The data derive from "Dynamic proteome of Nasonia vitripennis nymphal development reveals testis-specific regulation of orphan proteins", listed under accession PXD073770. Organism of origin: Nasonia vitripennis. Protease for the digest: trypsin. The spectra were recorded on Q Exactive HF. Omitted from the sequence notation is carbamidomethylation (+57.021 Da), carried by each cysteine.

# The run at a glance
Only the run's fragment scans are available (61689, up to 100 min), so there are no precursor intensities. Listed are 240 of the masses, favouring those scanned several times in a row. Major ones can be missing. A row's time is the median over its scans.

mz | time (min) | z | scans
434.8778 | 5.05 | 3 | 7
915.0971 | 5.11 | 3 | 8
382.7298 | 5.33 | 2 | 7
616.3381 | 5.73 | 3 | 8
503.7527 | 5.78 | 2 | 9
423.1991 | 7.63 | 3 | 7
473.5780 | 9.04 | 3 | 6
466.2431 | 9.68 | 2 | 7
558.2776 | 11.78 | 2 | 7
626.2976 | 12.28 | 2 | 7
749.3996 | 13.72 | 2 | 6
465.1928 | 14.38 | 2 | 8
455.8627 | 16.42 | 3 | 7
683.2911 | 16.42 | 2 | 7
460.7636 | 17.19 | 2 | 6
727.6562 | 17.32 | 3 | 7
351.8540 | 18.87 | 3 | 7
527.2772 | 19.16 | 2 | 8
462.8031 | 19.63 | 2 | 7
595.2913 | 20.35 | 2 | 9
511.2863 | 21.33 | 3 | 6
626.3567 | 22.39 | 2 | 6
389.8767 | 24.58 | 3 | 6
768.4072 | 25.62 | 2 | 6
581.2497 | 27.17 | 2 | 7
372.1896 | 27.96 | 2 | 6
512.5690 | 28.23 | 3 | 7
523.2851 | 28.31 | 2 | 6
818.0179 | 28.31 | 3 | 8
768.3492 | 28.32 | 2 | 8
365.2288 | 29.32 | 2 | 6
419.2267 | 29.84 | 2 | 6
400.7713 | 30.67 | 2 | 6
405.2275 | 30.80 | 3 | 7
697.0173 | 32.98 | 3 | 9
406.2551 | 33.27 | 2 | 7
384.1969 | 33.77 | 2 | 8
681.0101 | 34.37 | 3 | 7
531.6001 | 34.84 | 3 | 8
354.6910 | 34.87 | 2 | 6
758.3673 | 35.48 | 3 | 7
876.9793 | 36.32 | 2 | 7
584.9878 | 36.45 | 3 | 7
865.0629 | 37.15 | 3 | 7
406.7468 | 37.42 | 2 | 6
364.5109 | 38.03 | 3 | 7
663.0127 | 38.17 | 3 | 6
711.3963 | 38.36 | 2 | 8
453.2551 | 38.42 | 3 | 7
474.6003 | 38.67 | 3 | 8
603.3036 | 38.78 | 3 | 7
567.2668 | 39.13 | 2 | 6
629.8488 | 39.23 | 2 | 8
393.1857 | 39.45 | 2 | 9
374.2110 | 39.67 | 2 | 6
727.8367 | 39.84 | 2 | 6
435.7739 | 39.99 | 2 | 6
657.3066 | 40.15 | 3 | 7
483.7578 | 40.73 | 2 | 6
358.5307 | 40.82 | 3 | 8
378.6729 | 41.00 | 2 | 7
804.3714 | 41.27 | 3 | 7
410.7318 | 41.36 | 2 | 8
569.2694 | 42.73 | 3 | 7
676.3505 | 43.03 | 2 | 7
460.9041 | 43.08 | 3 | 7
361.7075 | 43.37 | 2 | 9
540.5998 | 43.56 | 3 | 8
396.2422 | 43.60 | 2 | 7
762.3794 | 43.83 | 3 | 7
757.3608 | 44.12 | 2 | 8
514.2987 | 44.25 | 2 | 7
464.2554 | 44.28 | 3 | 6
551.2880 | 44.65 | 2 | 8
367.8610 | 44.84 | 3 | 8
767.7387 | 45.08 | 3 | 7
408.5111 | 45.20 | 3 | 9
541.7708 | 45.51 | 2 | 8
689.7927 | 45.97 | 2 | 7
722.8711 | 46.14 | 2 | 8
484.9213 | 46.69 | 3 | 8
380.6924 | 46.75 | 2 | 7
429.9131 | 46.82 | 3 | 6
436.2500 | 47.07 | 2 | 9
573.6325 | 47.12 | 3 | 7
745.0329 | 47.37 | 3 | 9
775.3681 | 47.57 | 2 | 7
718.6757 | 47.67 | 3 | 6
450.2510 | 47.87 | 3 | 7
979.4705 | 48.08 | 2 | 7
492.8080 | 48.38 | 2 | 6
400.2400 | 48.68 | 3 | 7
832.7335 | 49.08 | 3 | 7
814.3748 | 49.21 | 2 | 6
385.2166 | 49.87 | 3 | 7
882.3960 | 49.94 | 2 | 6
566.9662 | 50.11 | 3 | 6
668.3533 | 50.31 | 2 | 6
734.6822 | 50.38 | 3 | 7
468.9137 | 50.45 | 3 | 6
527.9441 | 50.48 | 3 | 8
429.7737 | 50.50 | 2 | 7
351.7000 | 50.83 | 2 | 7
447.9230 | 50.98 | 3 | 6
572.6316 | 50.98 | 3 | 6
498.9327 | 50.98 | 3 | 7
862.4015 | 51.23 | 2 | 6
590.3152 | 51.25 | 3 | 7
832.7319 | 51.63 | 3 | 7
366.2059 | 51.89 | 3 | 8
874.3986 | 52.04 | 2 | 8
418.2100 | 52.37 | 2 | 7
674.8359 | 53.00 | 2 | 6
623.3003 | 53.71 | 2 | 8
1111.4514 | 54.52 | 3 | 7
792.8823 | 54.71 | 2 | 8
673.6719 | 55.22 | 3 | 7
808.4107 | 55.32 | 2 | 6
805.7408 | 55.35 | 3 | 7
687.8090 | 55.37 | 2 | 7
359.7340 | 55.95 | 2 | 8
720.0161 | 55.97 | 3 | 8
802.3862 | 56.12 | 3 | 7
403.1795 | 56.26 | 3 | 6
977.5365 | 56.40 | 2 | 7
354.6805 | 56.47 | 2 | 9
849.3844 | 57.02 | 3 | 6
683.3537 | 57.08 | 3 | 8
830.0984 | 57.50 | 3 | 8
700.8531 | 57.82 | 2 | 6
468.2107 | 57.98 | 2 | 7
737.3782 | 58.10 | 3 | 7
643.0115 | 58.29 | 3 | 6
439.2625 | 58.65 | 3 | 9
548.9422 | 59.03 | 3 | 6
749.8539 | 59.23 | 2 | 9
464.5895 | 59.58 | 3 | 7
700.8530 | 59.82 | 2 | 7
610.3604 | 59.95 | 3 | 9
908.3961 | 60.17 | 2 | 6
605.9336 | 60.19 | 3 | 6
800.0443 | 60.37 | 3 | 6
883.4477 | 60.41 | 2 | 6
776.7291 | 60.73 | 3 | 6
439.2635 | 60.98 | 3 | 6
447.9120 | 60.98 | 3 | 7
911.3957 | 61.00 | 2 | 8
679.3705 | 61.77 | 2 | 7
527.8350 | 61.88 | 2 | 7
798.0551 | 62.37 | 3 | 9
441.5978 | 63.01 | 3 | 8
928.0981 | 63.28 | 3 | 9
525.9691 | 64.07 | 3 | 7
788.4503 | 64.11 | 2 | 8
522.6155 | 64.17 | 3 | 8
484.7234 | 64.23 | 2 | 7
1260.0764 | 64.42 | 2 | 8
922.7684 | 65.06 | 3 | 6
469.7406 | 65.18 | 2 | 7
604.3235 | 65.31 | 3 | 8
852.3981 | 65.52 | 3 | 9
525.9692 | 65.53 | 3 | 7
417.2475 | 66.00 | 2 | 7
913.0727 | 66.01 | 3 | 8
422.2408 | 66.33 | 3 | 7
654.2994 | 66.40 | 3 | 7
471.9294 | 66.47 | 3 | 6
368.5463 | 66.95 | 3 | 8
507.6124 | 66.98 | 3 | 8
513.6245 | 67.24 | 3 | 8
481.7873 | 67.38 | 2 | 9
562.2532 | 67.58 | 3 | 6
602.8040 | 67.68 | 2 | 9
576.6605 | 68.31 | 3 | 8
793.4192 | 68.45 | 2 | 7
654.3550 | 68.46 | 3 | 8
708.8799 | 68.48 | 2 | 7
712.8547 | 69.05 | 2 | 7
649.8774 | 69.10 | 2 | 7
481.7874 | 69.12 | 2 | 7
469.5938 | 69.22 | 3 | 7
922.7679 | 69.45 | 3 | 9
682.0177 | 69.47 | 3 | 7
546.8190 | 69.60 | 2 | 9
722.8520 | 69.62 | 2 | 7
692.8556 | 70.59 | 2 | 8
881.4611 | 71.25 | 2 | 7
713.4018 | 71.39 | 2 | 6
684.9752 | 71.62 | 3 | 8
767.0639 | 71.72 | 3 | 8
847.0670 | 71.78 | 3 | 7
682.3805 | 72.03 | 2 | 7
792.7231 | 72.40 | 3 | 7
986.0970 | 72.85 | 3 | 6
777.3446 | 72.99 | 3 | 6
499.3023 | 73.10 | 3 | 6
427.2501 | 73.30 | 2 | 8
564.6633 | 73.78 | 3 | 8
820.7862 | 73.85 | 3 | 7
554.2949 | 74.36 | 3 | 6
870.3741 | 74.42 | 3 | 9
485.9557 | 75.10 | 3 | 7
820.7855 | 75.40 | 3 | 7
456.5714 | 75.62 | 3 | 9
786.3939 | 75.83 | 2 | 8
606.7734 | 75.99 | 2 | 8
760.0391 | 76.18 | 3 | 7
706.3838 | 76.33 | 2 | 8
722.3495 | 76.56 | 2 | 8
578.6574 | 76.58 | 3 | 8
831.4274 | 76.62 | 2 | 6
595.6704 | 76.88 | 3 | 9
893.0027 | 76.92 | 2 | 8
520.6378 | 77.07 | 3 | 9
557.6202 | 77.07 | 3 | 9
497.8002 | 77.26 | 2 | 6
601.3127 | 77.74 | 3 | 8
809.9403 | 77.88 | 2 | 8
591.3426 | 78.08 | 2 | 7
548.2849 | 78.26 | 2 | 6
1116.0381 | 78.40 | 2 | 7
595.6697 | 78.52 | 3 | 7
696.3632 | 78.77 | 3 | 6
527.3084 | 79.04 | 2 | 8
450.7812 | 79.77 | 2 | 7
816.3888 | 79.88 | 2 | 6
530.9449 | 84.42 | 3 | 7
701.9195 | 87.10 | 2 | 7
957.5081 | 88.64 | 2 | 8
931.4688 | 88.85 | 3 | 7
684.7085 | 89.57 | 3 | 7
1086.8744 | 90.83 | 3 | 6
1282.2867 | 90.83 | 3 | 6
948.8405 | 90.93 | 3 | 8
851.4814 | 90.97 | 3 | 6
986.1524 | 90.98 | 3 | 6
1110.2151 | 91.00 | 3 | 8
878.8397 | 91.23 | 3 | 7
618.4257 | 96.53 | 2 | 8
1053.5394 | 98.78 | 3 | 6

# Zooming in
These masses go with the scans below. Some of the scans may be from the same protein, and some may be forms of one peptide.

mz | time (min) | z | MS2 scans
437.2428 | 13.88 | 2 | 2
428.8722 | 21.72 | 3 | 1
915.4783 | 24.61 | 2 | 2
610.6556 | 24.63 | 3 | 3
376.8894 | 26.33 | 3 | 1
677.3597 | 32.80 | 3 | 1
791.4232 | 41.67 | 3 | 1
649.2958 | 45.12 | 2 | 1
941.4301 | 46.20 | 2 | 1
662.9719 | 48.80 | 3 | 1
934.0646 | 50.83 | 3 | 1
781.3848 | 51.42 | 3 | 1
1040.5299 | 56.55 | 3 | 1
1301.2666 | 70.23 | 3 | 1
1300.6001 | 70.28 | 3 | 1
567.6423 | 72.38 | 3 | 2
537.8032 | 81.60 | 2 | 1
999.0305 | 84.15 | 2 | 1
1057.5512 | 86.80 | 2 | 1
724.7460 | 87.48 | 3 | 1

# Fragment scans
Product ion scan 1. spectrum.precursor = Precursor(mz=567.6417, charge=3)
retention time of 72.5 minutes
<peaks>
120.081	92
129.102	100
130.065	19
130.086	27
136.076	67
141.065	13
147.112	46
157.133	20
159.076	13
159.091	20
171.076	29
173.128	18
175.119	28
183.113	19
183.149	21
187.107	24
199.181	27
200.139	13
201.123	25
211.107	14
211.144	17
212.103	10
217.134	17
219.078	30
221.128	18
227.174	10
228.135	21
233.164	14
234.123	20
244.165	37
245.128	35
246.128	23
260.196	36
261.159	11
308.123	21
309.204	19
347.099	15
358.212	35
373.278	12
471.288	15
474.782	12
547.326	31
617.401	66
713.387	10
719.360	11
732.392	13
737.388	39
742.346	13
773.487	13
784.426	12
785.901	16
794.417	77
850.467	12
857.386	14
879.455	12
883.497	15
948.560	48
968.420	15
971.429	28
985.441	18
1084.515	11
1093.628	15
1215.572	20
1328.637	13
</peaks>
Rank 1: INNERWDGVPFILK
Confidence in the match: very strong, 98%
Alternatives: none found
Source protein: Glucose-6-phosphate 1-dehydrogenase (A0A7M7GDQ2)
Fragment annotation: 147.112 is y_1 +K, 260.196 is y_2 +L, 373.278 is y_3 +I, 617.401 is y_5 +PF, 309.204 is y_5^2, 773.487 is y_7 +GV, 737.388 is y_12^2, 794.417 is y_13^2 +N, 228.135 is b_2 +IN, 985.441 is b_8, 1084.515 is b_9 +V, 1328.637 is b_11 +PF, 129.102 is y_1-H2O, 130.086 is y_1-NH3, 785.901 is y_13-NH3^2, 211.107 is b_2-NH3, 968.420 is b_8-NH3, 200.139 is a_2, 358.212 is internal PFI, 120.081 is Imm-F, 159.091 is Imm-W

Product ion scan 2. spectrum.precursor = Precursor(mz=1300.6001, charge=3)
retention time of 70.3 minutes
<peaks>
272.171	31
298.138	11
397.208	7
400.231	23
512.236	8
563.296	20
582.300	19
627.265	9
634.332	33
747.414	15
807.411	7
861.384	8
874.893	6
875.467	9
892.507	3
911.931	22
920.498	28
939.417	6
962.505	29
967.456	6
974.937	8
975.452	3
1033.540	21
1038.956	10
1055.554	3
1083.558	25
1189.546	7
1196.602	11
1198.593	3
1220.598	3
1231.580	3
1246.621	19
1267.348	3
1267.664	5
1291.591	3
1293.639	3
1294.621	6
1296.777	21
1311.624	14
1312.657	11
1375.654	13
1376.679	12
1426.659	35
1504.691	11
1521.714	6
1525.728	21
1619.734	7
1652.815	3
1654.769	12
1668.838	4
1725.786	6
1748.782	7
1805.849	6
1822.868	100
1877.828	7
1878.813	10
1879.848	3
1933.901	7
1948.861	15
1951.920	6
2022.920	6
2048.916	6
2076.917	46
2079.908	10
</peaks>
Rank 1: ARPQEPQIYYEEDEEAQPAEVDDYASQIAYQPR at M+1
Confidence in the match: very strong, 99%
Alternatives: none found
Source protein: Uncharacterized protein (A0A7M7GG08)
Fragment annotation: 272.171 is y_2 +PR, 400.231 is y_3 +Q, 563.296 is y_4 +Y, 634.332 is y_5 +A, 747.414 is y_6 +I, 875.467 is y_7 +Q, 962.505 is y_8 +S, 1033.540 is y_9 +A, 1196.602 is y_10 +Y, 1311.624 is y_11 +D, 1426.659 is y_12 +D, 1525.728 is y_13 +V, 1654.769 is y_14 +E, 1725.786 is y_15 +A, 1822.868 is y_16 +P, 911.931 is y_16^2, 582.300 is b_5, 807.411 is b_7 +PQ, 920.498 is b_8 +I, 1083.558 is b_9 +Y, 1246.621 is b_10 +Y, 1375.654 is b_11 +E, 1504.691 is b_12 +E, 1619.734 is b_13 +D, 1748.782 is b_14 +E, 874.893 is b_14^2, 1877.828 is b_15 +E, 939.417 is b_15^2, 1948.861 is b_16 +A, 974.937 is b_16^2, 2076.917 is b_17 +Q, 1038.956 is b_17^2, 1293.639 is y_11-H2O, 1294.621 is y_11-NH3, 1805.849 is y_16-NH3, 1933.901 is y_17-NH3, 967.456 is y_17-NH3^2, 2048.916 is a_17, 298.138 is internal PAE, 397.208 is internal PAEV, 512.236 is internal PAEVD, 627.265 is internal PAEVDD

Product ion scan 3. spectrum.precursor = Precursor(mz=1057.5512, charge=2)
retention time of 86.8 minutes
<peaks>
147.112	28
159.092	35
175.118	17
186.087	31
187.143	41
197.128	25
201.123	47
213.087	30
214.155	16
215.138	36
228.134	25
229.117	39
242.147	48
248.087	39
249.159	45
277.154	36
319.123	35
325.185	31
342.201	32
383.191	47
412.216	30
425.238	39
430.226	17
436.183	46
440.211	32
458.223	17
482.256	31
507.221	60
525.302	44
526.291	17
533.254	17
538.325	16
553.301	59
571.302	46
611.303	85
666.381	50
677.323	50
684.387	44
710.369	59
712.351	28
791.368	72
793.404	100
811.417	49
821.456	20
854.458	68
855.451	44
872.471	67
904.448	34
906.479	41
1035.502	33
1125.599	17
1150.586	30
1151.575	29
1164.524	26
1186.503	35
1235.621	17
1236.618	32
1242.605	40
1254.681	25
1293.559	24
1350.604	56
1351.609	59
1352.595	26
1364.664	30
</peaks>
Rank 1: QITSISLEPGVEVEVTIAND
Confidence in the match: strong, 90%
Alternatives: none found
Source protein: Small ribosomal subunit protein uS10 (A0A7M7GI88)
Fragment annotation: 248.087 is y_2 +ND, 319.123 is y_3 +A, 533.254 is y_5 +TI, 1242.605 is y_12, 242.147 is b_2 +QI, 430.226 is b_4 +TS, 872.471 is b_8, 1125.599 is b_11 +PGV, 1254.681 is b_12 +E, 325.185 is b_3-H2O, 412.216 is b_4-H2O, 525.302 is b_5-H2O, 526.291 is b_5-NH3, 854.458 is b_8-H2O, 855.451 is b_8-NH3, 1236.618 is b_12-H2O, 214.155 is a_2, 383.191 is internal EPGV, 482.256 is internal PGVEV, 611.303 is internal PGVEVE

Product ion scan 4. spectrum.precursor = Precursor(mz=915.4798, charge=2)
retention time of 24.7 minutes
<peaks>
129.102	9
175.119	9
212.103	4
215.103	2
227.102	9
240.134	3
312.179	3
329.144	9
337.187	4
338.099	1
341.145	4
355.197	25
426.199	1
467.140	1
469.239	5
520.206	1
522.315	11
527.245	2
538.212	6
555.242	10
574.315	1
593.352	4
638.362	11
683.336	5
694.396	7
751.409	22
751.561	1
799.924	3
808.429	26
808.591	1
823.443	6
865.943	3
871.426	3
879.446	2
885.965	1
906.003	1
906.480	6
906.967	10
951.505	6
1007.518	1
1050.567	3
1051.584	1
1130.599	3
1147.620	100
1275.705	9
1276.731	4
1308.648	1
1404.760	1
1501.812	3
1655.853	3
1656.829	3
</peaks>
Rank 1: VDNPEKPVQETAPIHR
Confidence in the match: very strong, 99%
Alternatives: none found
Source protein: Small ribosomal subunit protein uS10 (A0A7M7GI88)
Fragment annotation: 175.119 is y_1 +R, 312.179 is y_2 +H, 522.315 is y_4 +PI, 593.352 is y_5 +A, 694.396 is y_6 +T, 823.443 is y_7 +E, 951.505 is y_8 +Q, 1050.567 is y_9 +V, 1147.620 is y_10 +P, 574.315 is y_10^2, 1275.705 is y_11 +K, 638.362 is y_11^2, 1404.760 is y_12 +E, 1501.812 is y_13 +P, 751.409 is y_13^2, 808.429 is y_14^2 +N, 865.943 is y_15^2 +D, 215.103 is b_2 +VD, 329.144 is b_3 +N, 426.199 is b_4 +P, 555.242 is b_5 +E, 683.336 is b_6 +K, 879.446 is b_8 +PV, 1007.518 is b_9 +Q, 1308.648 is b_12 +ETA, 1655.853 is b_15 +PIH, 1130.599 is y_10-NH3, 799.924 is y_14-NH3^2, 538.212 is b_5-NH3, 527.245 is a_5, 906.480 is precursor-H2O^2, 906.967 is precursor-NH3^2, 212.103 is internal NP, 227.102 is internal PE, 337.187 is internal PEK-H2O, 341.145 is internal NPE, 355.197 is internal PEK, 469.239 is internal NPEK

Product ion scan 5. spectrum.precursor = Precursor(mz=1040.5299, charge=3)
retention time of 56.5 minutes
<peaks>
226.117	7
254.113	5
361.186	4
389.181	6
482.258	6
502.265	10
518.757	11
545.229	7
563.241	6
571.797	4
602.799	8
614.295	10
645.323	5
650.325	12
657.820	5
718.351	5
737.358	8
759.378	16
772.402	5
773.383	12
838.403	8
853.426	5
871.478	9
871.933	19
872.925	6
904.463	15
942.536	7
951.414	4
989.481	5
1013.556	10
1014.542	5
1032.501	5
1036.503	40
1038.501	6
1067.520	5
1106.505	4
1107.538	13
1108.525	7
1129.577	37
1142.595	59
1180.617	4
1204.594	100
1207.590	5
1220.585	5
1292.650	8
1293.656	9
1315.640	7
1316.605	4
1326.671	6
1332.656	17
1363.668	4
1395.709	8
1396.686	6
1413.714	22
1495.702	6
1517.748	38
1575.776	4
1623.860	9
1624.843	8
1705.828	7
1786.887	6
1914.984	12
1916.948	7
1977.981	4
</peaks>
Rank 1: RPQYVQVAAEPSSPLYQPAPTTSPSQYR at M+1
Confidence in the match: very strong, 99%
Alternatives: none found
Source protein: Uncharacterized protein (A0A7M7GG08)
Fragment annotation: 650.325 is y_5, 737.358 is y_6 +S, 838.403 is y_7 +T, 1036.503 is y_9 +PT, 518.757 is y_9^2, 1107.538 is y_10 +A, 1204.594 is y_11 +P, 602.799 is y_11^2, 1332.656 is y_12 +Q, 1495.702 is y_13 +Y, 1705.828 is y_15 +PL, 853.426 is y_15^2, 772.402 is b_6, 871.478 is b_7 +V, 1013.556 is b_9 +AA, 1142.595 is b_10 +E, 571.797 is b_10^2, 1326.671 is b_12 +PS, 1413.714 is b_13 +S, 1623.860 is b_15 +PL, 1786.887 is b_16 +Y, 1914.984 is b_17 +Q, 1315.640 is y_12-NH3, 657.820 is y_12-H2O^2, 1395.709 is b_13-H2O, 1396.686 is b_13-NH3, 226.117 is internal PQ, 389.181 is internal PQY, 482.258 is internal PSSPL, 502.265 is internal PLYQ, 645.323 is internal PSSPLY

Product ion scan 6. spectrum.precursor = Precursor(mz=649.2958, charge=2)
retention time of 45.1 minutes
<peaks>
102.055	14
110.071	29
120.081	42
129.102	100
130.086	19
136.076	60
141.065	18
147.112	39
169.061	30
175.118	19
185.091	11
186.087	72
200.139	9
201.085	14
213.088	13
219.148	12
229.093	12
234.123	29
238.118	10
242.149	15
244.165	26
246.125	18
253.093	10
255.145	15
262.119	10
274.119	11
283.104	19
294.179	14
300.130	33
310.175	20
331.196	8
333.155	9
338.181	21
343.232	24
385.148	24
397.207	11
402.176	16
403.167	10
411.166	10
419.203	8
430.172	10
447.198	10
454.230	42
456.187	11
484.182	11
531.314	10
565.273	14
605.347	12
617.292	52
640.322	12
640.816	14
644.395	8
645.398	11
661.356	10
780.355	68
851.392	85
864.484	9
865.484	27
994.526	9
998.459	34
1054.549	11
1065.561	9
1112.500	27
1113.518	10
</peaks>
Rank 1: ANNFAYYGSYK
Confidence in the match: very strong, 99%
Alternatives: none found
Source protein: Glucose-6-phosphate 1-dehydrogenase (A0A7M7GDQ2)
Fragment annotation: 147.112 is y_1 +K, 310.175 is y_2 +Y, 397.207 is y_3 +S, 454.230 is y_4 +G, 617.292 is y_5 +Y, 780.355 is y_6 +Y, 851.392 is y_7 +A, 998.459 is y_8 +F, 1112.500 is y_9 +N, 186.087 is b_2 +AN, 300.130 is b_3 +N, 447.198 is b_4 +F, 129.102 is y_1-H2O, 130.086 is y_1-NH3, 169.061 is b_2-NH3, 283.104 is b_3-NH3, 430.172 is b_4-NH3, 419.203 is a_4, 229.093 is internal NN, 234.123 is internal NF-CO, 262.119 is internal NF, 333.155 is internal NFA, 120.081 is Imm-F, 136.076 is Imm-Y
Likely also present: ETAEGYLSTPVK/2 at m/z 647.83, with 343.232 is y_3, 531.314 is y_5, 644.395 is y_6, 864.484 is y_8

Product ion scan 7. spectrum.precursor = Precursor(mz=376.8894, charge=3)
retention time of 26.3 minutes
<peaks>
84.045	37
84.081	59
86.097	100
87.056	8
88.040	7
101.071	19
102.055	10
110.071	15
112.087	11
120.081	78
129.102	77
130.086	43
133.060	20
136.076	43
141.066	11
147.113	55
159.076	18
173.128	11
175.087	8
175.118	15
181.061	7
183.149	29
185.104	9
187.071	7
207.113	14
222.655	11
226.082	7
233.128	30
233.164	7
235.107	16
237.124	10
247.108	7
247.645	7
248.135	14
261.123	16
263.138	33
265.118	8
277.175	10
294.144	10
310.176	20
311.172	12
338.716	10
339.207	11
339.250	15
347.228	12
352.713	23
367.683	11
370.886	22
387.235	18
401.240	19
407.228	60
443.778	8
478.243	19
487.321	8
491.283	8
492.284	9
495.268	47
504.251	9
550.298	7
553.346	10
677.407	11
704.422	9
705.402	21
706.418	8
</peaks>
Rank 1: QNIRPIPYK
Confidence in the match: very strong, 99%
Alternatives: none found
Source protein: Glucose-6-phosphate 1-dehydrogenase (A0A7M7GDQ2)
Fragment annotation: 147.113 is y_1 +K, 310.176 is y_2 +Y, 407.228 is y_3 +P, 387.235 is y_6^2 +RPI, 443.778 is y_7^2 +I, 129.102 is y_1-H2O, 130.086 is y_1-NH3, 492.284 is y_8-NH3^2, 226.082 is b_2-NH3, 495.268 is b_4-NH3, 247.645 is b_4-H2O^2, 248.135 is b_4-NH3^2, 704.422 is b_6-H2O, 705.402 is b_6-NH3, 352.713 is b_6-H2O^2, 401.240 is b_7-H2O^2, 101.071 is a_1, 370.886 is precursor-H2O^3, 233.128 is internal PY-CO, 261.123 is internal PY, 84.045 is Imm-Q-NH3, 84.081 is Imm-K-NH3, 86.097 is Imm-L/I, 87.056 is Imm-N, 112.087 is Imm-R-NH3, 136.076 is Imm-Y

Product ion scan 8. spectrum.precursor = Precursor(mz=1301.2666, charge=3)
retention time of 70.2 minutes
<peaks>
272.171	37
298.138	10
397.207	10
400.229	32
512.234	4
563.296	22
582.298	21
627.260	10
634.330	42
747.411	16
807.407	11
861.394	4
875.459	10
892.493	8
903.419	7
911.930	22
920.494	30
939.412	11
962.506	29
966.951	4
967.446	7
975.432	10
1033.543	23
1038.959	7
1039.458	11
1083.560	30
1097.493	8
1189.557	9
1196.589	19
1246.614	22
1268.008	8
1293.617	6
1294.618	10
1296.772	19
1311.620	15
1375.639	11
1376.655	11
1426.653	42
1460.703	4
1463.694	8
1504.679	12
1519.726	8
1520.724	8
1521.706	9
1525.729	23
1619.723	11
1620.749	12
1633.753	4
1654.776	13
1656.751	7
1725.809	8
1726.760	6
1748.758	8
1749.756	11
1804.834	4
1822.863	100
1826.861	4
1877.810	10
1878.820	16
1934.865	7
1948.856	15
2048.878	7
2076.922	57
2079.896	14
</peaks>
Rank 1: ARPQEPQIYYEEDEEAQPAEVDDYASQIAYQPR at M+3
Confidence in the match: very strong, 99%
Alternatives: none found
Source protein: Uncharacterized protein (A0A7M7GG08)
Fragment annotation: 272.171 is y_2 +PR, 400.229 is y_3 +Q, 563.296 is y_4 +Y, 634.330 is y_5 +A, 747.411 is y_6 +I, 875.459 is y_7 +Q, 962.506 is y_8 +S, 1033.543 is y_9 +A, 1196.589 is y_10 +Y, 1311.620 is y_11 +D, 1426.653 is y_12 +D, 1525.729 is y_13 +V, 1654.776 is y_14 +E, 1725.809 is y_15 +A, 1822.863 is y_16 +P, 911.930 is y_16^2, 582.298 is b_5, 807.407 is b_7 +PQ, 920.494 is b_8 +I, 1083.560 is b_9 +Y, 1246.614 is b_10 +Y, 1375.639 is b_11 +E, 1504.679 is b_12 +E, 1619.723 is b_13 +D, 1748.758 is b_14 +E, 1877.810 is b_15 +E, 939.412 is b_15^2, 1948.856 is b_16 +A, 2076.922 is b_17 +Q, 1038.959 is b_17^2, 1293.617 is y_11-H2O, 1294.618 is y_11-NH3, 1804.834 is y_16-H2O, 903.419 is y_16-NH3^2, 966.951 is y_17-H2O^2, 967.446 is y_17-NH3^2, 892.493 is a_8, 298.138 is internal PAE, 397.207 is internal PAEV, 512.234 is internal PAEVD, 627.260 is internal PAEVDD, 1039.458 is b_17^2 M+1, 1749.756 is b_14 M+1, 1878.820 is b_15 M+1

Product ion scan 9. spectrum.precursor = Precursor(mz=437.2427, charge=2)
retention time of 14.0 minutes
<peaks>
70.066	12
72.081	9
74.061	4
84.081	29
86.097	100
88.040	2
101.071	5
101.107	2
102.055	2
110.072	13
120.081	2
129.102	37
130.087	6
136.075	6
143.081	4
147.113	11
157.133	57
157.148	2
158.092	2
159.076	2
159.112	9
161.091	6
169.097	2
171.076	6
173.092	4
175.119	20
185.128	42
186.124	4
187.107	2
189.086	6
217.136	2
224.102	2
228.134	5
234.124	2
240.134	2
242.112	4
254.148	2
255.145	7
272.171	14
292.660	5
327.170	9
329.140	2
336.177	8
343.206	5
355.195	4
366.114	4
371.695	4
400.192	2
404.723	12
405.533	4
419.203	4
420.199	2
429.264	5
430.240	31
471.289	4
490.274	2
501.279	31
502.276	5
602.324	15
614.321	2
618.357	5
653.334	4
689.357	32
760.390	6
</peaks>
Rank 1: LASTASAPR
Confidence in the match: very strong, 99%
Alternatives: none found
Source protein: Uncharacterized protein (A0A7M7GG08)
Fragment annotation: 175.119 is y_1 +R, 272.171 is y_2 +P, 343.206 is y_3 +A, 430.240 is y_4 +S, 501.279 is y_5 +A, 689.357 is y_7 +ST, 760.390 is y_8 +A, 185.128 is b_2 +LA, 158.092 is y_1-NH3, 255.145 is y_2-NH3, 292.660 is y_6-H2O^2, 336.177 is y_7-H2O^2, 371.695 is y_8-H2O^2, 254.148 is b_3-H2O, 355.195 is b_4-H2O, 157.133 is a_2, 159.076 is internal AS, 161.091 is internal ST-CO, 169.097 is internal AP, 171.076 is internal ST-H2O, 173.092 is internal TA, 189.086 is internal ST, 70.066 is Imm-P, 74.061 is Imm-T, 86.097 is Imm-L/I

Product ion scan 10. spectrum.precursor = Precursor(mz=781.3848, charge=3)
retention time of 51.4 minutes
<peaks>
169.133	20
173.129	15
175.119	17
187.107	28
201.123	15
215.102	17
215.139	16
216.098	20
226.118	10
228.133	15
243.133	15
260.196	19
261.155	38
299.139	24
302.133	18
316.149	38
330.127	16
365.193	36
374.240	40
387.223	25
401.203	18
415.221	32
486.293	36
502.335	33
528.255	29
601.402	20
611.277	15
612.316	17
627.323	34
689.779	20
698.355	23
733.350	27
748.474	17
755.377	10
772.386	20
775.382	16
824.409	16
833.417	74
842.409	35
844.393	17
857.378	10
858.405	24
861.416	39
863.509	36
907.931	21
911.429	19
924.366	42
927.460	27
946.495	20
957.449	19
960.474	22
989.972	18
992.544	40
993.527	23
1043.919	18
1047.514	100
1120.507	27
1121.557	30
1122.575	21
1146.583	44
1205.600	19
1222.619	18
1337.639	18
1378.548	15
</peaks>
Rank 1: LNHYVAGSYDTEEDFVKLNK
Confidence in the match: very strong, 99%
Alternatives: none found
Source protein: Glucose-6-phosphate 1-dehydrogenase (A0A7M7GDQ2)
Fragment annotation: 261.155 is y_2 +NK, 374.240 is y_3 +L, 502.335 is y_4 +K, 601.402 is y_5 +V, 748.474 is y_6 +F, 863.509 is y_7 +D, 992.544 is y_8 +E, 1222.619 is y_10 +TE, 1337.639 is y_11 +D, 858.405 is y_15^2, 907.931 is y_16^2 +V, 228.133 is b_2 +LN, 365.193 is b_3 +H, 528.255 is b_4 +Y, 627.323 is b_5 +V, 698.355 is b_6 +A, 755.377 is b_7 +G, 842.409 is b_8 +S, 1120.507 is b_10 +YD, 611.277 is b_11^2 +T, 1205.600 is y_10-NH3, 824.409 is b_8-H2O, 775.382 is precursor-H2O^3, 216.098 is internal AGS
Likely also present: LSDVVSVQSCPEIK/2 at m/z 780.89, with 201.123 is b_2, 260.196 is y_2, 316.149 is b_3, 415.221 is b_4, 486.293 is y_4, 733.350 is y_6, 861.416 is y_7, 960.474 is y_8, 1047.514 is y_9, 1146.583 is y_10

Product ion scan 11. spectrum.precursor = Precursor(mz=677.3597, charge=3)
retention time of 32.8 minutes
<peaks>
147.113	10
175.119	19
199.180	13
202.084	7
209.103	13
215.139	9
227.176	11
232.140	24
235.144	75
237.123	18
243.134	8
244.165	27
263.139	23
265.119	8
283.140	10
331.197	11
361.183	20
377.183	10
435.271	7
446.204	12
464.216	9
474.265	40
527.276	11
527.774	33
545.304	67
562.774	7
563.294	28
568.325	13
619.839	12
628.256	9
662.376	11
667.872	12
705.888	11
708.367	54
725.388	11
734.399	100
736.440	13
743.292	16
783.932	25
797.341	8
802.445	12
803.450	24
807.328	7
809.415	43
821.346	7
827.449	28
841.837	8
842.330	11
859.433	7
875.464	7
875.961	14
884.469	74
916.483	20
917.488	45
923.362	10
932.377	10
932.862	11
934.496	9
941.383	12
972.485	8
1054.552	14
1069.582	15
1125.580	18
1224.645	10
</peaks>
Rank 1: YVNSVGSSTPRPQVVQSPK
Confidence in the match: very strong, 99%
Alternatives: none found
Source protein: Uncharacterized protein (A0A7M7GG08)
Fragment annotation: 147.113 is y_1 +K, 244.165 is y_2 +P, 331.197 is y_3 +S, 662.376 is y_12^2, 705.888 is y_13^2 +S, 734.399 is y_14^2 +G, 783.932 is y_15^2 +V, 827.449 is y_16^2 +S, 884.469 is y_17^2 +N, 263.139 is b_2 +YV, 377.183 is b_3 +N, 464.216 is b_4 +S, 725.388 is y_14-H2O^2, 875.464 is y_17-H2O^2, 875.961 is y_17-NH3^2, 446.204 is b_4-H2O, 235.144 is a_2

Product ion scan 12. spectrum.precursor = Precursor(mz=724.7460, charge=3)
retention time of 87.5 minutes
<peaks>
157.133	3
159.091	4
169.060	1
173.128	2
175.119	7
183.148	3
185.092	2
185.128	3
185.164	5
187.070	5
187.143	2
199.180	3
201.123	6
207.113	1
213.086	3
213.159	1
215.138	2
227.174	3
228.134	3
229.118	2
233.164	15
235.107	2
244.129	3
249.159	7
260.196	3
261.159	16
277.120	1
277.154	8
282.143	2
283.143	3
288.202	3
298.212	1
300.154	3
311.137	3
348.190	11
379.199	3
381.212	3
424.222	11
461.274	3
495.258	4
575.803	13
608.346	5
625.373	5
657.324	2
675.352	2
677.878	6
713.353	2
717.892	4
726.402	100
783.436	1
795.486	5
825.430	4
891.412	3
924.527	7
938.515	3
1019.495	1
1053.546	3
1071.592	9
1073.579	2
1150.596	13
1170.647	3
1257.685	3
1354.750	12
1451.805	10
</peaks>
Rank 1: LFYLALPPSVFEAVTVHIR
Confidence in the match: very strong, 99%
Alternatives: none found
Source protein: Glucose-6-phosphate 1-dehydrogenase (A0A7M7GDQ2)
Fragment annotation: 175.119 is y_1 +R, 288.202 is y_2 +I, 625.373 is y_5 +TVH, 795.486 is y_7 +AV, 924.527 is y_8 +E, 1071.592 is y_9 +F, 1170.647 is y_10 +V, 1257.685 is y_11 +S, 1354.750 is y_12 +P, 677.878 is y_12^2, 1451.805 is y_13 +P, 726.402 is y_13^2, 261.159 is b_2 +LF, 424.222 is b_3 +Y, 608.346 is b_5 +LA, 717.892 is y_13-NH3^2, 233.164 is a_2, 157.133 is internal LA-CO, 173.128 is internal VT-CO, 185.092 is internal PS, 185.128 is internal LA, 201.123 is internal VT, 249.159 is internal YL-CO, 277.120 is internal FE, 277.154 is internal YL, 282.143 is internal PPS, 283.143 is internal FY-CO, 298.212 is internal LAL, 311.137 is internal FY, 348.190 is internal YLA, 381.212 is internal PPSV, 461.274 is internal YLAL, 495.258 is internal FYLA, 657.324 is internal PPSVFE
Likely also present: EGLPDLSSYLDKL/2 at m/z 725.38, with 187.070 is b_2, 260.196 is y_2, 300.154 is b_3, 825.430 is y_7, 938.515 is y_8, 1053.546 is y_9, 1150.596 is y_10

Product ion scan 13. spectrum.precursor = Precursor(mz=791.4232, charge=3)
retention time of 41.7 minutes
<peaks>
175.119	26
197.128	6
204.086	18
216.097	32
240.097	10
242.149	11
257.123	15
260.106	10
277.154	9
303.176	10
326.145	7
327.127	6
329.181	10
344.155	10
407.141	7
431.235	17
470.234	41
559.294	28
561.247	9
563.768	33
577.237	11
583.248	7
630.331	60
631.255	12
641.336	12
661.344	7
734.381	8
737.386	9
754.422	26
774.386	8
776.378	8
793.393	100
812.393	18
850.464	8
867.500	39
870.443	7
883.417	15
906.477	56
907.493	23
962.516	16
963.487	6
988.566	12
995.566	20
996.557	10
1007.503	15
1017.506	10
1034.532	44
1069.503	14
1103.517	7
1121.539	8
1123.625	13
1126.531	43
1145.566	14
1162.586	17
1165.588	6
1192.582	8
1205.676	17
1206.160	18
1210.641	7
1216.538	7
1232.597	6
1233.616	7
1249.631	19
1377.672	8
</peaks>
Rank 1: KQQQQLLQQSQQLYAQQQR
Confidence in the match: very strong, 99%
Alternatives: none found
Source protein: Uncharacterized protein (A0A7M7GG08)
Fragment annotation: 175.119 is y_1 +R, 303.176 is y_2 +Q, 431.235 is y_3 +Q, 559.294 is y_4 +Q, 630.331 is y_5 +A, 793.393 is y_6 +Y, 906.477 is y_7 +L, 1034.532 is y_8 +Q, 1162.586 is y_9 +Q, 1249.631 is y_10 +S, 1377.672 is y_11 +Q, 641.336 is b_5, 754.422 is b_6 +L, 867.500 is b_7 +L, 995.566 is b_8 +Q, 1123.625 is b_9 +Q, 1210.641 is b_10 +S, 907.493 is b_15^2, 776.378 is y_6-NH3, 1017.506 is y_8-NH3, 1145.566 is y_9-NH3, 1232.597 is y_10-NH3, 737.386 is b_6-NH3, 850.464 is b_7-NH3, 661.344 is b_11-NH3^2, 962.516 is b_16-H2O^2, 216.097 is internal QS, 242.149 is internal QL, 257.123 is internal QQ, 277.154 is internal LY, 326.145 is internal QQS-H2O, 344.155 is internal QQS

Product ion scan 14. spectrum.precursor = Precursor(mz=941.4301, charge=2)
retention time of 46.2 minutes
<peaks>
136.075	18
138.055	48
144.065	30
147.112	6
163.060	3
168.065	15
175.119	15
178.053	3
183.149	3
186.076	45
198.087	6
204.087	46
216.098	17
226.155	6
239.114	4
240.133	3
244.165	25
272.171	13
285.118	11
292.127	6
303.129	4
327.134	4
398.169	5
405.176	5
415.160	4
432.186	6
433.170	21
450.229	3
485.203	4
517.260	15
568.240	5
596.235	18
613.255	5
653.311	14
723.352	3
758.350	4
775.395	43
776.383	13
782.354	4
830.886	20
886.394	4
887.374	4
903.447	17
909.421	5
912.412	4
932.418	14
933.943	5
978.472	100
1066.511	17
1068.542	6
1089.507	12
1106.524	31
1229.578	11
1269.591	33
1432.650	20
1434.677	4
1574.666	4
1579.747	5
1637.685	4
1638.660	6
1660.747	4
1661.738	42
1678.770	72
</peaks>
Rank 1: QSSFYYQPVESSTR + O-linked sugar of composition HexNAc1 (+203.079 Da) (site open)
Confidence in the match: strong, 90%
Alternatives: none found
Source protein: Uncharacterized protein (A0A7M7GG08)
Fragment annotation: 175.119 is y_1 +R, 450.229 is y_4 +SST, 775.395 is y_7 +PVE, 903.447 is y_8 +Q, 1066.511 is y_9 +Y, 1229.578 is y_10 +Y, 216.098 is b_2 +QS, 303.129 is b_3 +S, 613.255 is b_5 +FY, 198.087 is b_2-H2O, 285.118 is b_3-H2O, 432.186 is b_4-H2O, 433.170 is b_4-NH3, 596.235 is b_5-NH3, 138.055 is HexNAc fragment, 144.065 is HexNAc fragment, 168.065 is HexNAc-2H2O, 186.076 is HexNAc-H2O, 204.087 is HexNAc, 1678.770 is Y0, 292.127 is internal YQ, 327.134 is internal YY, 398.169 is internal SFY, 485.203 is internal SSFY, 136.075 is Imm-Y

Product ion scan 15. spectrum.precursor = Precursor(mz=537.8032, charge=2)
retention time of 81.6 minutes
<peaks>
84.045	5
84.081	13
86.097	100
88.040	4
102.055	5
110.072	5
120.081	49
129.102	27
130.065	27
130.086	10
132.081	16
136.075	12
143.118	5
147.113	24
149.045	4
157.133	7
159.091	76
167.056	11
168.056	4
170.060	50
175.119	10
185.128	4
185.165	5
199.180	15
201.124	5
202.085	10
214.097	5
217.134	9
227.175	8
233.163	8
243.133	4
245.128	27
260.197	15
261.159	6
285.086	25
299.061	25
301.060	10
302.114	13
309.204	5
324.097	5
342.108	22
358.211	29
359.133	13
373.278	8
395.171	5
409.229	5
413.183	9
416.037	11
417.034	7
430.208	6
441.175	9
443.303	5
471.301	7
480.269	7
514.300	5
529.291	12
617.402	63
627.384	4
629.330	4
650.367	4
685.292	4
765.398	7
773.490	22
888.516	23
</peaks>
Compared with scan 1, the neutral mass is about 626.31 Da lighter. Shared peaks include scan 1's y_1, y_2, y_3, y_5, y_5^2 and y_7. Moved by the same mass: scan 1's b_8 to 359.133 (b_3 here).
Rank 1: WDGVPFILK
Confidence in the match: very strong, 99%
Alternatives: none found
Source protein: Glucose-6-phosphate 1-dehydrogenase (A0A7M7GDQ2)
Fragment annotation: 147.113 is y_1 +K, 260.197 is y_2 +L, 373.278 is y_3 +I, 617.402 is y_5 +PF, 309.204 is y_5^2, 773.490 is y_7 +GV, 888.516 is y_8 +D, 302.114 is b_2 +WD, 359.133 is b_3 +G, 129.102 is y_1-H2O, 130.086 is y_1-NH3, 529.291 is precursor-NH3^2, 199.180 is internal IL-CO, 217.134 is internal PF-CO, 227.175 is internal IL, 233.163 is internal FI-CO, 245.128 is internal PF, 261.159 is internal FI, 358.211 is internal PFI, 84.081 is Imm-K-NH3, 86.097 is Imm-L/I, 88.040 is Imm-D, 120.081 is Imm-F, 159.091 is Imm-W

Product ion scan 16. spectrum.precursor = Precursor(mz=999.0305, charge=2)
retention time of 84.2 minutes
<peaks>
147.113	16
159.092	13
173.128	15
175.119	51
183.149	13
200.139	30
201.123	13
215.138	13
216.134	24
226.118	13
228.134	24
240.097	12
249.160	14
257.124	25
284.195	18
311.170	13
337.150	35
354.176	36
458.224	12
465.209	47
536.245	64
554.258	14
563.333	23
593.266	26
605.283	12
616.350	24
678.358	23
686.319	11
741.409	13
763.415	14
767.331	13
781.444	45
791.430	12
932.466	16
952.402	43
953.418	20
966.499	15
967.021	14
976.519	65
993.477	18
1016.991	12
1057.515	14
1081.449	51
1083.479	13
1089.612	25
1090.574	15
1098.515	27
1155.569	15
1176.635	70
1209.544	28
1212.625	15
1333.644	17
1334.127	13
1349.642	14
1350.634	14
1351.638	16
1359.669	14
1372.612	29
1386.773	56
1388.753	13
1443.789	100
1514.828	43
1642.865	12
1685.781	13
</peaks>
Rank 1: EPQQAGPISLGQIDQFLR
Confidence in the match: very strong, 99%
Alternatives: none found
Source protein: Uncharacterized protein (A0A7M7GG08)
Fragment annotation: 175.119 is y_1 +R, 563.333 is y_4 +QFL, 678.358 is y_5 +D, 791.430 is y_6 +I, 976.519 is y_8 +GQ, 1089.612 is y_9 +L, 1176.635 is y_10 +S, 1386.773 is y_12 +PI, 1443.789 is y_13 +G, 1514.828 is y_14 +A, 1642.865 is y_15 +Q, 554.258 is b_5, 337.150 is b_3-H2O, 465.209 is b_4-H2O, 536.245 is b_5-H2O, 593.266 is b_6-H2O, 173.128 is internal IS-CO, 201.123 is internal IS, 226.118 is internal PQ, 257.124 is internal QQ, 354.176 is internal PQQ

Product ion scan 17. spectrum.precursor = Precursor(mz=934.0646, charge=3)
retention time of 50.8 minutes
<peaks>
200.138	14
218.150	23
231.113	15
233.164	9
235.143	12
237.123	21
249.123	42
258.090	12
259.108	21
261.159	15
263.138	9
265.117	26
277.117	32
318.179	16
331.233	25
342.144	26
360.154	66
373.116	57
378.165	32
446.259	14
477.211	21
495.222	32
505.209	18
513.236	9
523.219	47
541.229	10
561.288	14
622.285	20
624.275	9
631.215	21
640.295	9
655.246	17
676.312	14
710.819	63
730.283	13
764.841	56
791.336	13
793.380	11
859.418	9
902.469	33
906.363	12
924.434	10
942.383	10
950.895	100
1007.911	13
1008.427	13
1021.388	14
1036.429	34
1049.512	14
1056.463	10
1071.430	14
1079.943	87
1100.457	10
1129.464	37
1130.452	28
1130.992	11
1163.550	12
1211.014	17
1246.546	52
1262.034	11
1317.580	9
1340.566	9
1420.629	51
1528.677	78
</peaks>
Rank 1: EFTYVSGNPCDPNAPKDDDDDDLAK at M+2
Confidence in the match: very strong, 99%
Alternatives: none found
Source protein: Uncharacterized protein (A0A7M7GG08)
Fragment annotation: 218.150 is y_2 +AK, 331.233 is y_3 +L, 446.259 is y_4 +D, 561.288 is y_5 +D, 676.312 is y_6 +D, 791.336 is y_7 +D, 906.363 is y_8 +D, 1021.388 is y_9 +D, 1246.546 is y_11 +PK, 1317.580 is y_12 +A, 1528.677 is y_14 +PN, 764.841 is y_14^2, 950.895 is y_17^2 +PCD, 1007.911 is y_18^2 +N, 1036.429 is y_19^2 +G, 1079.943 is y_20^2 +S, 1129.464 is y_21^2 +V, 1211.014 is y_22^2 +Y, 277.117 is b_2 +EF, 378.165 is b_3 +T, 541.229 is b_4 +Y, 640.295 is b_5 +V, 200.138 is y_2-H2O, 942.383 is y_17-NH3^2, 1071.430 is y_20-NH3^2, 259.108 is b_2-H2O, 360.154 is b_3-H2O, 523.219 is b_4-H2O, 622.285 is b_5-H2O, 249.123 is a_2, 513.236 is a_4, 235.143 is internal YV-CO, 237.123 is internal TY-CO, 258.090 is internal PC, 263.138 is internal YV, 265.117 is internal TY, 373.116 is internal PCD, 655.246 is internal PCDPNA

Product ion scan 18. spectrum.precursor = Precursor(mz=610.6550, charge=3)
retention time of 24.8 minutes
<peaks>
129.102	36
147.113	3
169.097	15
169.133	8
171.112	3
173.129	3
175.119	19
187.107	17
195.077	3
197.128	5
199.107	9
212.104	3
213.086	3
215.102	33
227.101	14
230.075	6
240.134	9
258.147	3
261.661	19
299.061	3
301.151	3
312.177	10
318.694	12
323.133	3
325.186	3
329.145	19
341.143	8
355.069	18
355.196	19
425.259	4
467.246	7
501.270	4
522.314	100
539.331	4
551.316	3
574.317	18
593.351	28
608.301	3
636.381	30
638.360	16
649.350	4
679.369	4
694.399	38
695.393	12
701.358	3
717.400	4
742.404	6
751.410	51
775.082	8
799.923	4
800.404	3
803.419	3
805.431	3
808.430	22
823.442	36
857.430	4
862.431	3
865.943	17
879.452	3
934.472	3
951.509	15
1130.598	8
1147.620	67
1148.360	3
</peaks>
Same neutral mass as scan 4, in a different charge state and at about the same time. Recurring here: that scan's y_7, y_8, y_10, y_10^2, y_11^2, y_13^2, y_14^2 and y_15^2.
Rank 1: VDNPEKPVQETAPIHR
Confidence in the match: very strong, 99%
Alternatives: none found
Source protein: Small ribosomal subunit protein uS10 (A0A7M7GI88)
Fragment annotation: 175.119 is y_1 +R, 312.177 is y_2 +H, 425.259 is y_3 +I, 522.314 is y_4 +P, 261.661 is y_4^2, 593.351 is y_5 +A, 694.399 is y_6 +T, 823.442 is y_7 +E, 951.509 is y_8 +Q, 1147.620 is y_10 +PV, 574.317 is y_10^2, 638.360 is y_11^2 +K, 751.410 is y_13^2 +PE, 808.430 is y_14^2 +N, 865.943 is y_15^2 +D, 215.102 is b_2 +VD, 329.145 is b_3 +N, 879.452 is b_8, 805.431 is y_7-H2O, 934.472 is y_8-NH3, 467.246 is y_8-H2O^2, 1130.598 is y_10-NH3, 742.404 is y_13-H2O^2, 799.923 is y_14-NH3^2, 857.430 is y_15-NH3^2, 862.431 is b_8-NH3, 187.107 is a_2, 301.151 is a_3, 169.097 is internal AP, 169.133 is internal PV-CO, 197.128 is internal PV, 199.107 is internal PE-CO, 212.104 is internal NP, 227.101 is internal PE, 230.075 is internal DN, 240.134 is internal EK-H2O, 258.147 is internal EK, 323.133 is internal NPE-H2O, 325.186 is internal PVQ, 341.143 is internal NPE, 355.196 is internal PEK, 551.316 is internal PEKPV

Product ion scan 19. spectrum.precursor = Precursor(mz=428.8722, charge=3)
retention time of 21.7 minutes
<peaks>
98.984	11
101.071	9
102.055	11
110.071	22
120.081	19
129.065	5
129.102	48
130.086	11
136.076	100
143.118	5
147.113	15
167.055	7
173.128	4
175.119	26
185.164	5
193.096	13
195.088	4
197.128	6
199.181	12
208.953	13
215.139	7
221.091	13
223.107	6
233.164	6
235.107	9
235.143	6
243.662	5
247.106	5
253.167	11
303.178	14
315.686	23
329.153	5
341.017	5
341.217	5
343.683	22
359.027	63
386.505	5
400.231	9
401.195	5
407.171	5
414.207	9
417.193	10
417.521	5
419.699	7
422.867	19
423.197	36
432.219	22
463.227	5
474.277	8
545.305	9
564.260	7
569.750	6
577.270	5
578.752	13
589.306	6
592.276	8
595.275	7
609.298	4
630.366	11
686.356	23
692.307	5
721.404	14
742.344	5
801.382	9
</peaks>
Rank 1: YGYVDPDGNKR at M+1
Confidence in the match: very strong, 99%
Alternatives: none found
Source protein: Uncharacterized protein (A0A7M7GG08)
Fragment annotation: 175.119 is y_1 +R, 474.277 is y_4 +GNK, 589.306 is y_5 +D, 686.356 is y_6 +P, 343.683 is y_6^2, 801.382 is y_7 +D, 401.195 is y_7^2, 221.091 is b_2 +YG, 400.231 is y_3-NH3, 193.096 is a_2, 422.867 is precursor-NH3^3, 136.076 is Imm-Y, 423.197 is precursor-NH3^3 M+1

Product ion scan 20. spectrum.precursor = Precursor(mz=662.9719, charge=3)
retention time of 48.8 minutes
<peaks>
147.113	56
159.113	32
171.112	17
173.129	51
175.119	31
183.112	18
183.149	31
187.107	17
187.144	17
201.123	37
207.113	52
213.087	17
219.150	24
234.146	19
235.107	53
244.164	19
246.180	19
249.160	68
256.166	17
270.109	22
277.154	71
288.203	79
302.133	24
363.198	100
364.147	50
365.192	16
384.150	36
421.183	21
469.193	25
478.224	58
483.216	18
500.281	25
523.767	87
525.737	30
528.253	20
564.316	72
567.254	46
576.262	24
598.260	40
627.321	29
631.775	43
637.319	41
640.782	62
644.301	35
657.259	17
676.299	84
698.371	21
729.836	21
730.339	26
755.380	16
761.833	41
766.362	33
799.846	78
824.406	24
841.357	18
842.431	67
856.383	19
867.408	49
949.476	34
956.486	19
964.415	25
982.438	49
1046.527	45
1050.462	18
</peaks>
Relative to scan 10, this peptide measures about 355.24 Da lighter. Recurring here: scan 10's b_3, b_4, b_5, b_6 and b_7. Shifted by that mass: scan 10's y_8 to 637.319 (y_5 here).
Rank 1: LNHYVAGSYDTEEDFVK
Confidence in the match: very strong, 99%
Alternatives: none found
Source protein: Glucose-6-phosphate 1-dehydrogenase (A0A7M7GDQ2)
Fragment annotation: 147.113 is y_1 +K, 246.180 is y_2 +V, 637.319 is y_5 +EDF, 766.362 is y_6 +E, 867.408 is y_7 +T, 982.438 is y_8 +D, 730.339 is y_13^2, 365.192 is b_3 +LNH, 528.253 is b_4 +Y, 627.321 is b_5 +V, 698.371 is b_6 +A, 755.380 is b_7 +G, 842.431 is b_8 +S, 964.415 is y_8-H2O, 483.216 is y_8-NH3^2, 824.406 is b_8-H2O

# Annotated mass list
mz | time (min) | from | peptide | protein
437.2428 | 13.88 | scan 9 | LASTASAPR | Uncharacterized protein (A0A7M7GG08)
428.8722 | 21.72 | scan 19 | YGYVDPDGNKR at M+1 | Uncharacterized protein (A0A7M7GG08)
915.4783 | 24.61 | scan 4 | VDNPEKPVQETAPIHR | Small ribosomal subunit protein uS10 (A0A7M7GI88)
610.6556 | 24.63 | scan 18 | VDNPEKPVQETAPIHR | Small ribosomal subunit protein uS10 (A0A7M7GI88)
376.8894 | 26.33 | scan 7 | QNIRPIPYK | Glucose-6-phosphate 1-dehydrogenase (A0A7M7GDQ2)
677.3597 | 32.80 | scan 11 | YVNSVGSSTPRPQVVQSPK | Uncharacterized protein (A0A7M7GG08)
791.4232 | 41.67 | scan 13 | KQQQQLLQQSQQLYAQQQR | Uncharacterized protein (A0A7M7GG08)
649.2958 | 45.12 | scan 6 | ANNFAYYGSYK | Glucose-6-phosphate 1-dehydrogenase (A0A7M7GDQ2)
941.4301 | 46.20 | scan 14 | QSSFYYQPVESSTR plus O-linked sugar of composition HexNAc1 (+203.079 Da), site not determined | Uncharacterized protein (A0A7M7GG08)
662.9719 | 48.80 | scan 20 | LNHYVAGSYDTEEDFVK | Glucose-6-phosphate 1-dehydrogenase (A0A7M7GDQ2)
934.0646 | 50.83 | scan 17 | EFTYVSGNPCDPNAPKDDDDDDLAK at M+2 | Uncharacterized protein (A0A7M7GG08)
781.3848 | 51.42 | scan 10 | LNHYVAGSYDTEEDFVKLNK | Glucose-6-phosphate 1-dehydrogenase (A0A7M7GDQ2)
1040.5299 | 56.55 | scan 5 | RPQYVQVAAEPSSPLYQPAPTTSPSQYR at M+1 | Uncharacterized protein (A0A7M7GG08)
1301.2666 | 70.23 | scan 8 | ARPQEPQIYYEEDEEAQPAEVDDYASQIAYQPR at M+3 | Uncharacterized protein (A0A7M7GG08)
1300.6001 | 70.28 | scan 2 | ARPQEPQIYYEEDEEAQPAEVDDYASQIAYQPR at M+1 | Uncharacterized protein (A0A7M7GG08)
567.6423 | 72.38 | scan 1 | INNERWDGVPFILK | Glucose-6-phosphate 1-dehydrogenase (A0A7M7GDQ2)
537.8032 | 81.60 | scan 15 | WDGVPFILK | Glucose-6-phosphate 1-dehydrogenase (A0A7M7GDQ2)
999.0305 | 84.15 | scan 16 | EPQQAGPISLGQIDQFLR | Uncharacterized protein (A0A7M7GG08)
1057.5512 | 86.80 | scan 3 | QITSISLEPGVEVEVTIAND | Small ribosomal subunit protein uS10 (A0A7M7GI88)
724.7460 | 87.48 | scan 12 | LFYLALPPSVFEAVTVHIR | Glucose-6-phosphate 1-dehydrogenase (A0A7M7GDQ2)

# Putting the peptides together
- Scans 1, 6, 7, 10, 12, 15 and 20: 7 peptides of Glucose-6-phosphate 1-dehydrogenase (A0A7M7GDQ2). These scans cover residues 124-143, 158-176, 366-379, 497-505 and 520-530 of its 536 residues.
- Scans 2, 5, 8, 9, 11, 13, 14, 16, 17 and 19: 9 peptides of Uncharacterized protein (A0A7M7GG08). These scans cover residues 25-57, 119-154, 224-260, 272-285, 356-374, 475-493 and 539-556 of its 562 residues.
- Scans 3, 4 and 18: 2 peptides of Small ribosomal subunit protein uS10 (A0A7M7GI88). These scans cover residues 6-21 and 102-121 of its 121 residues.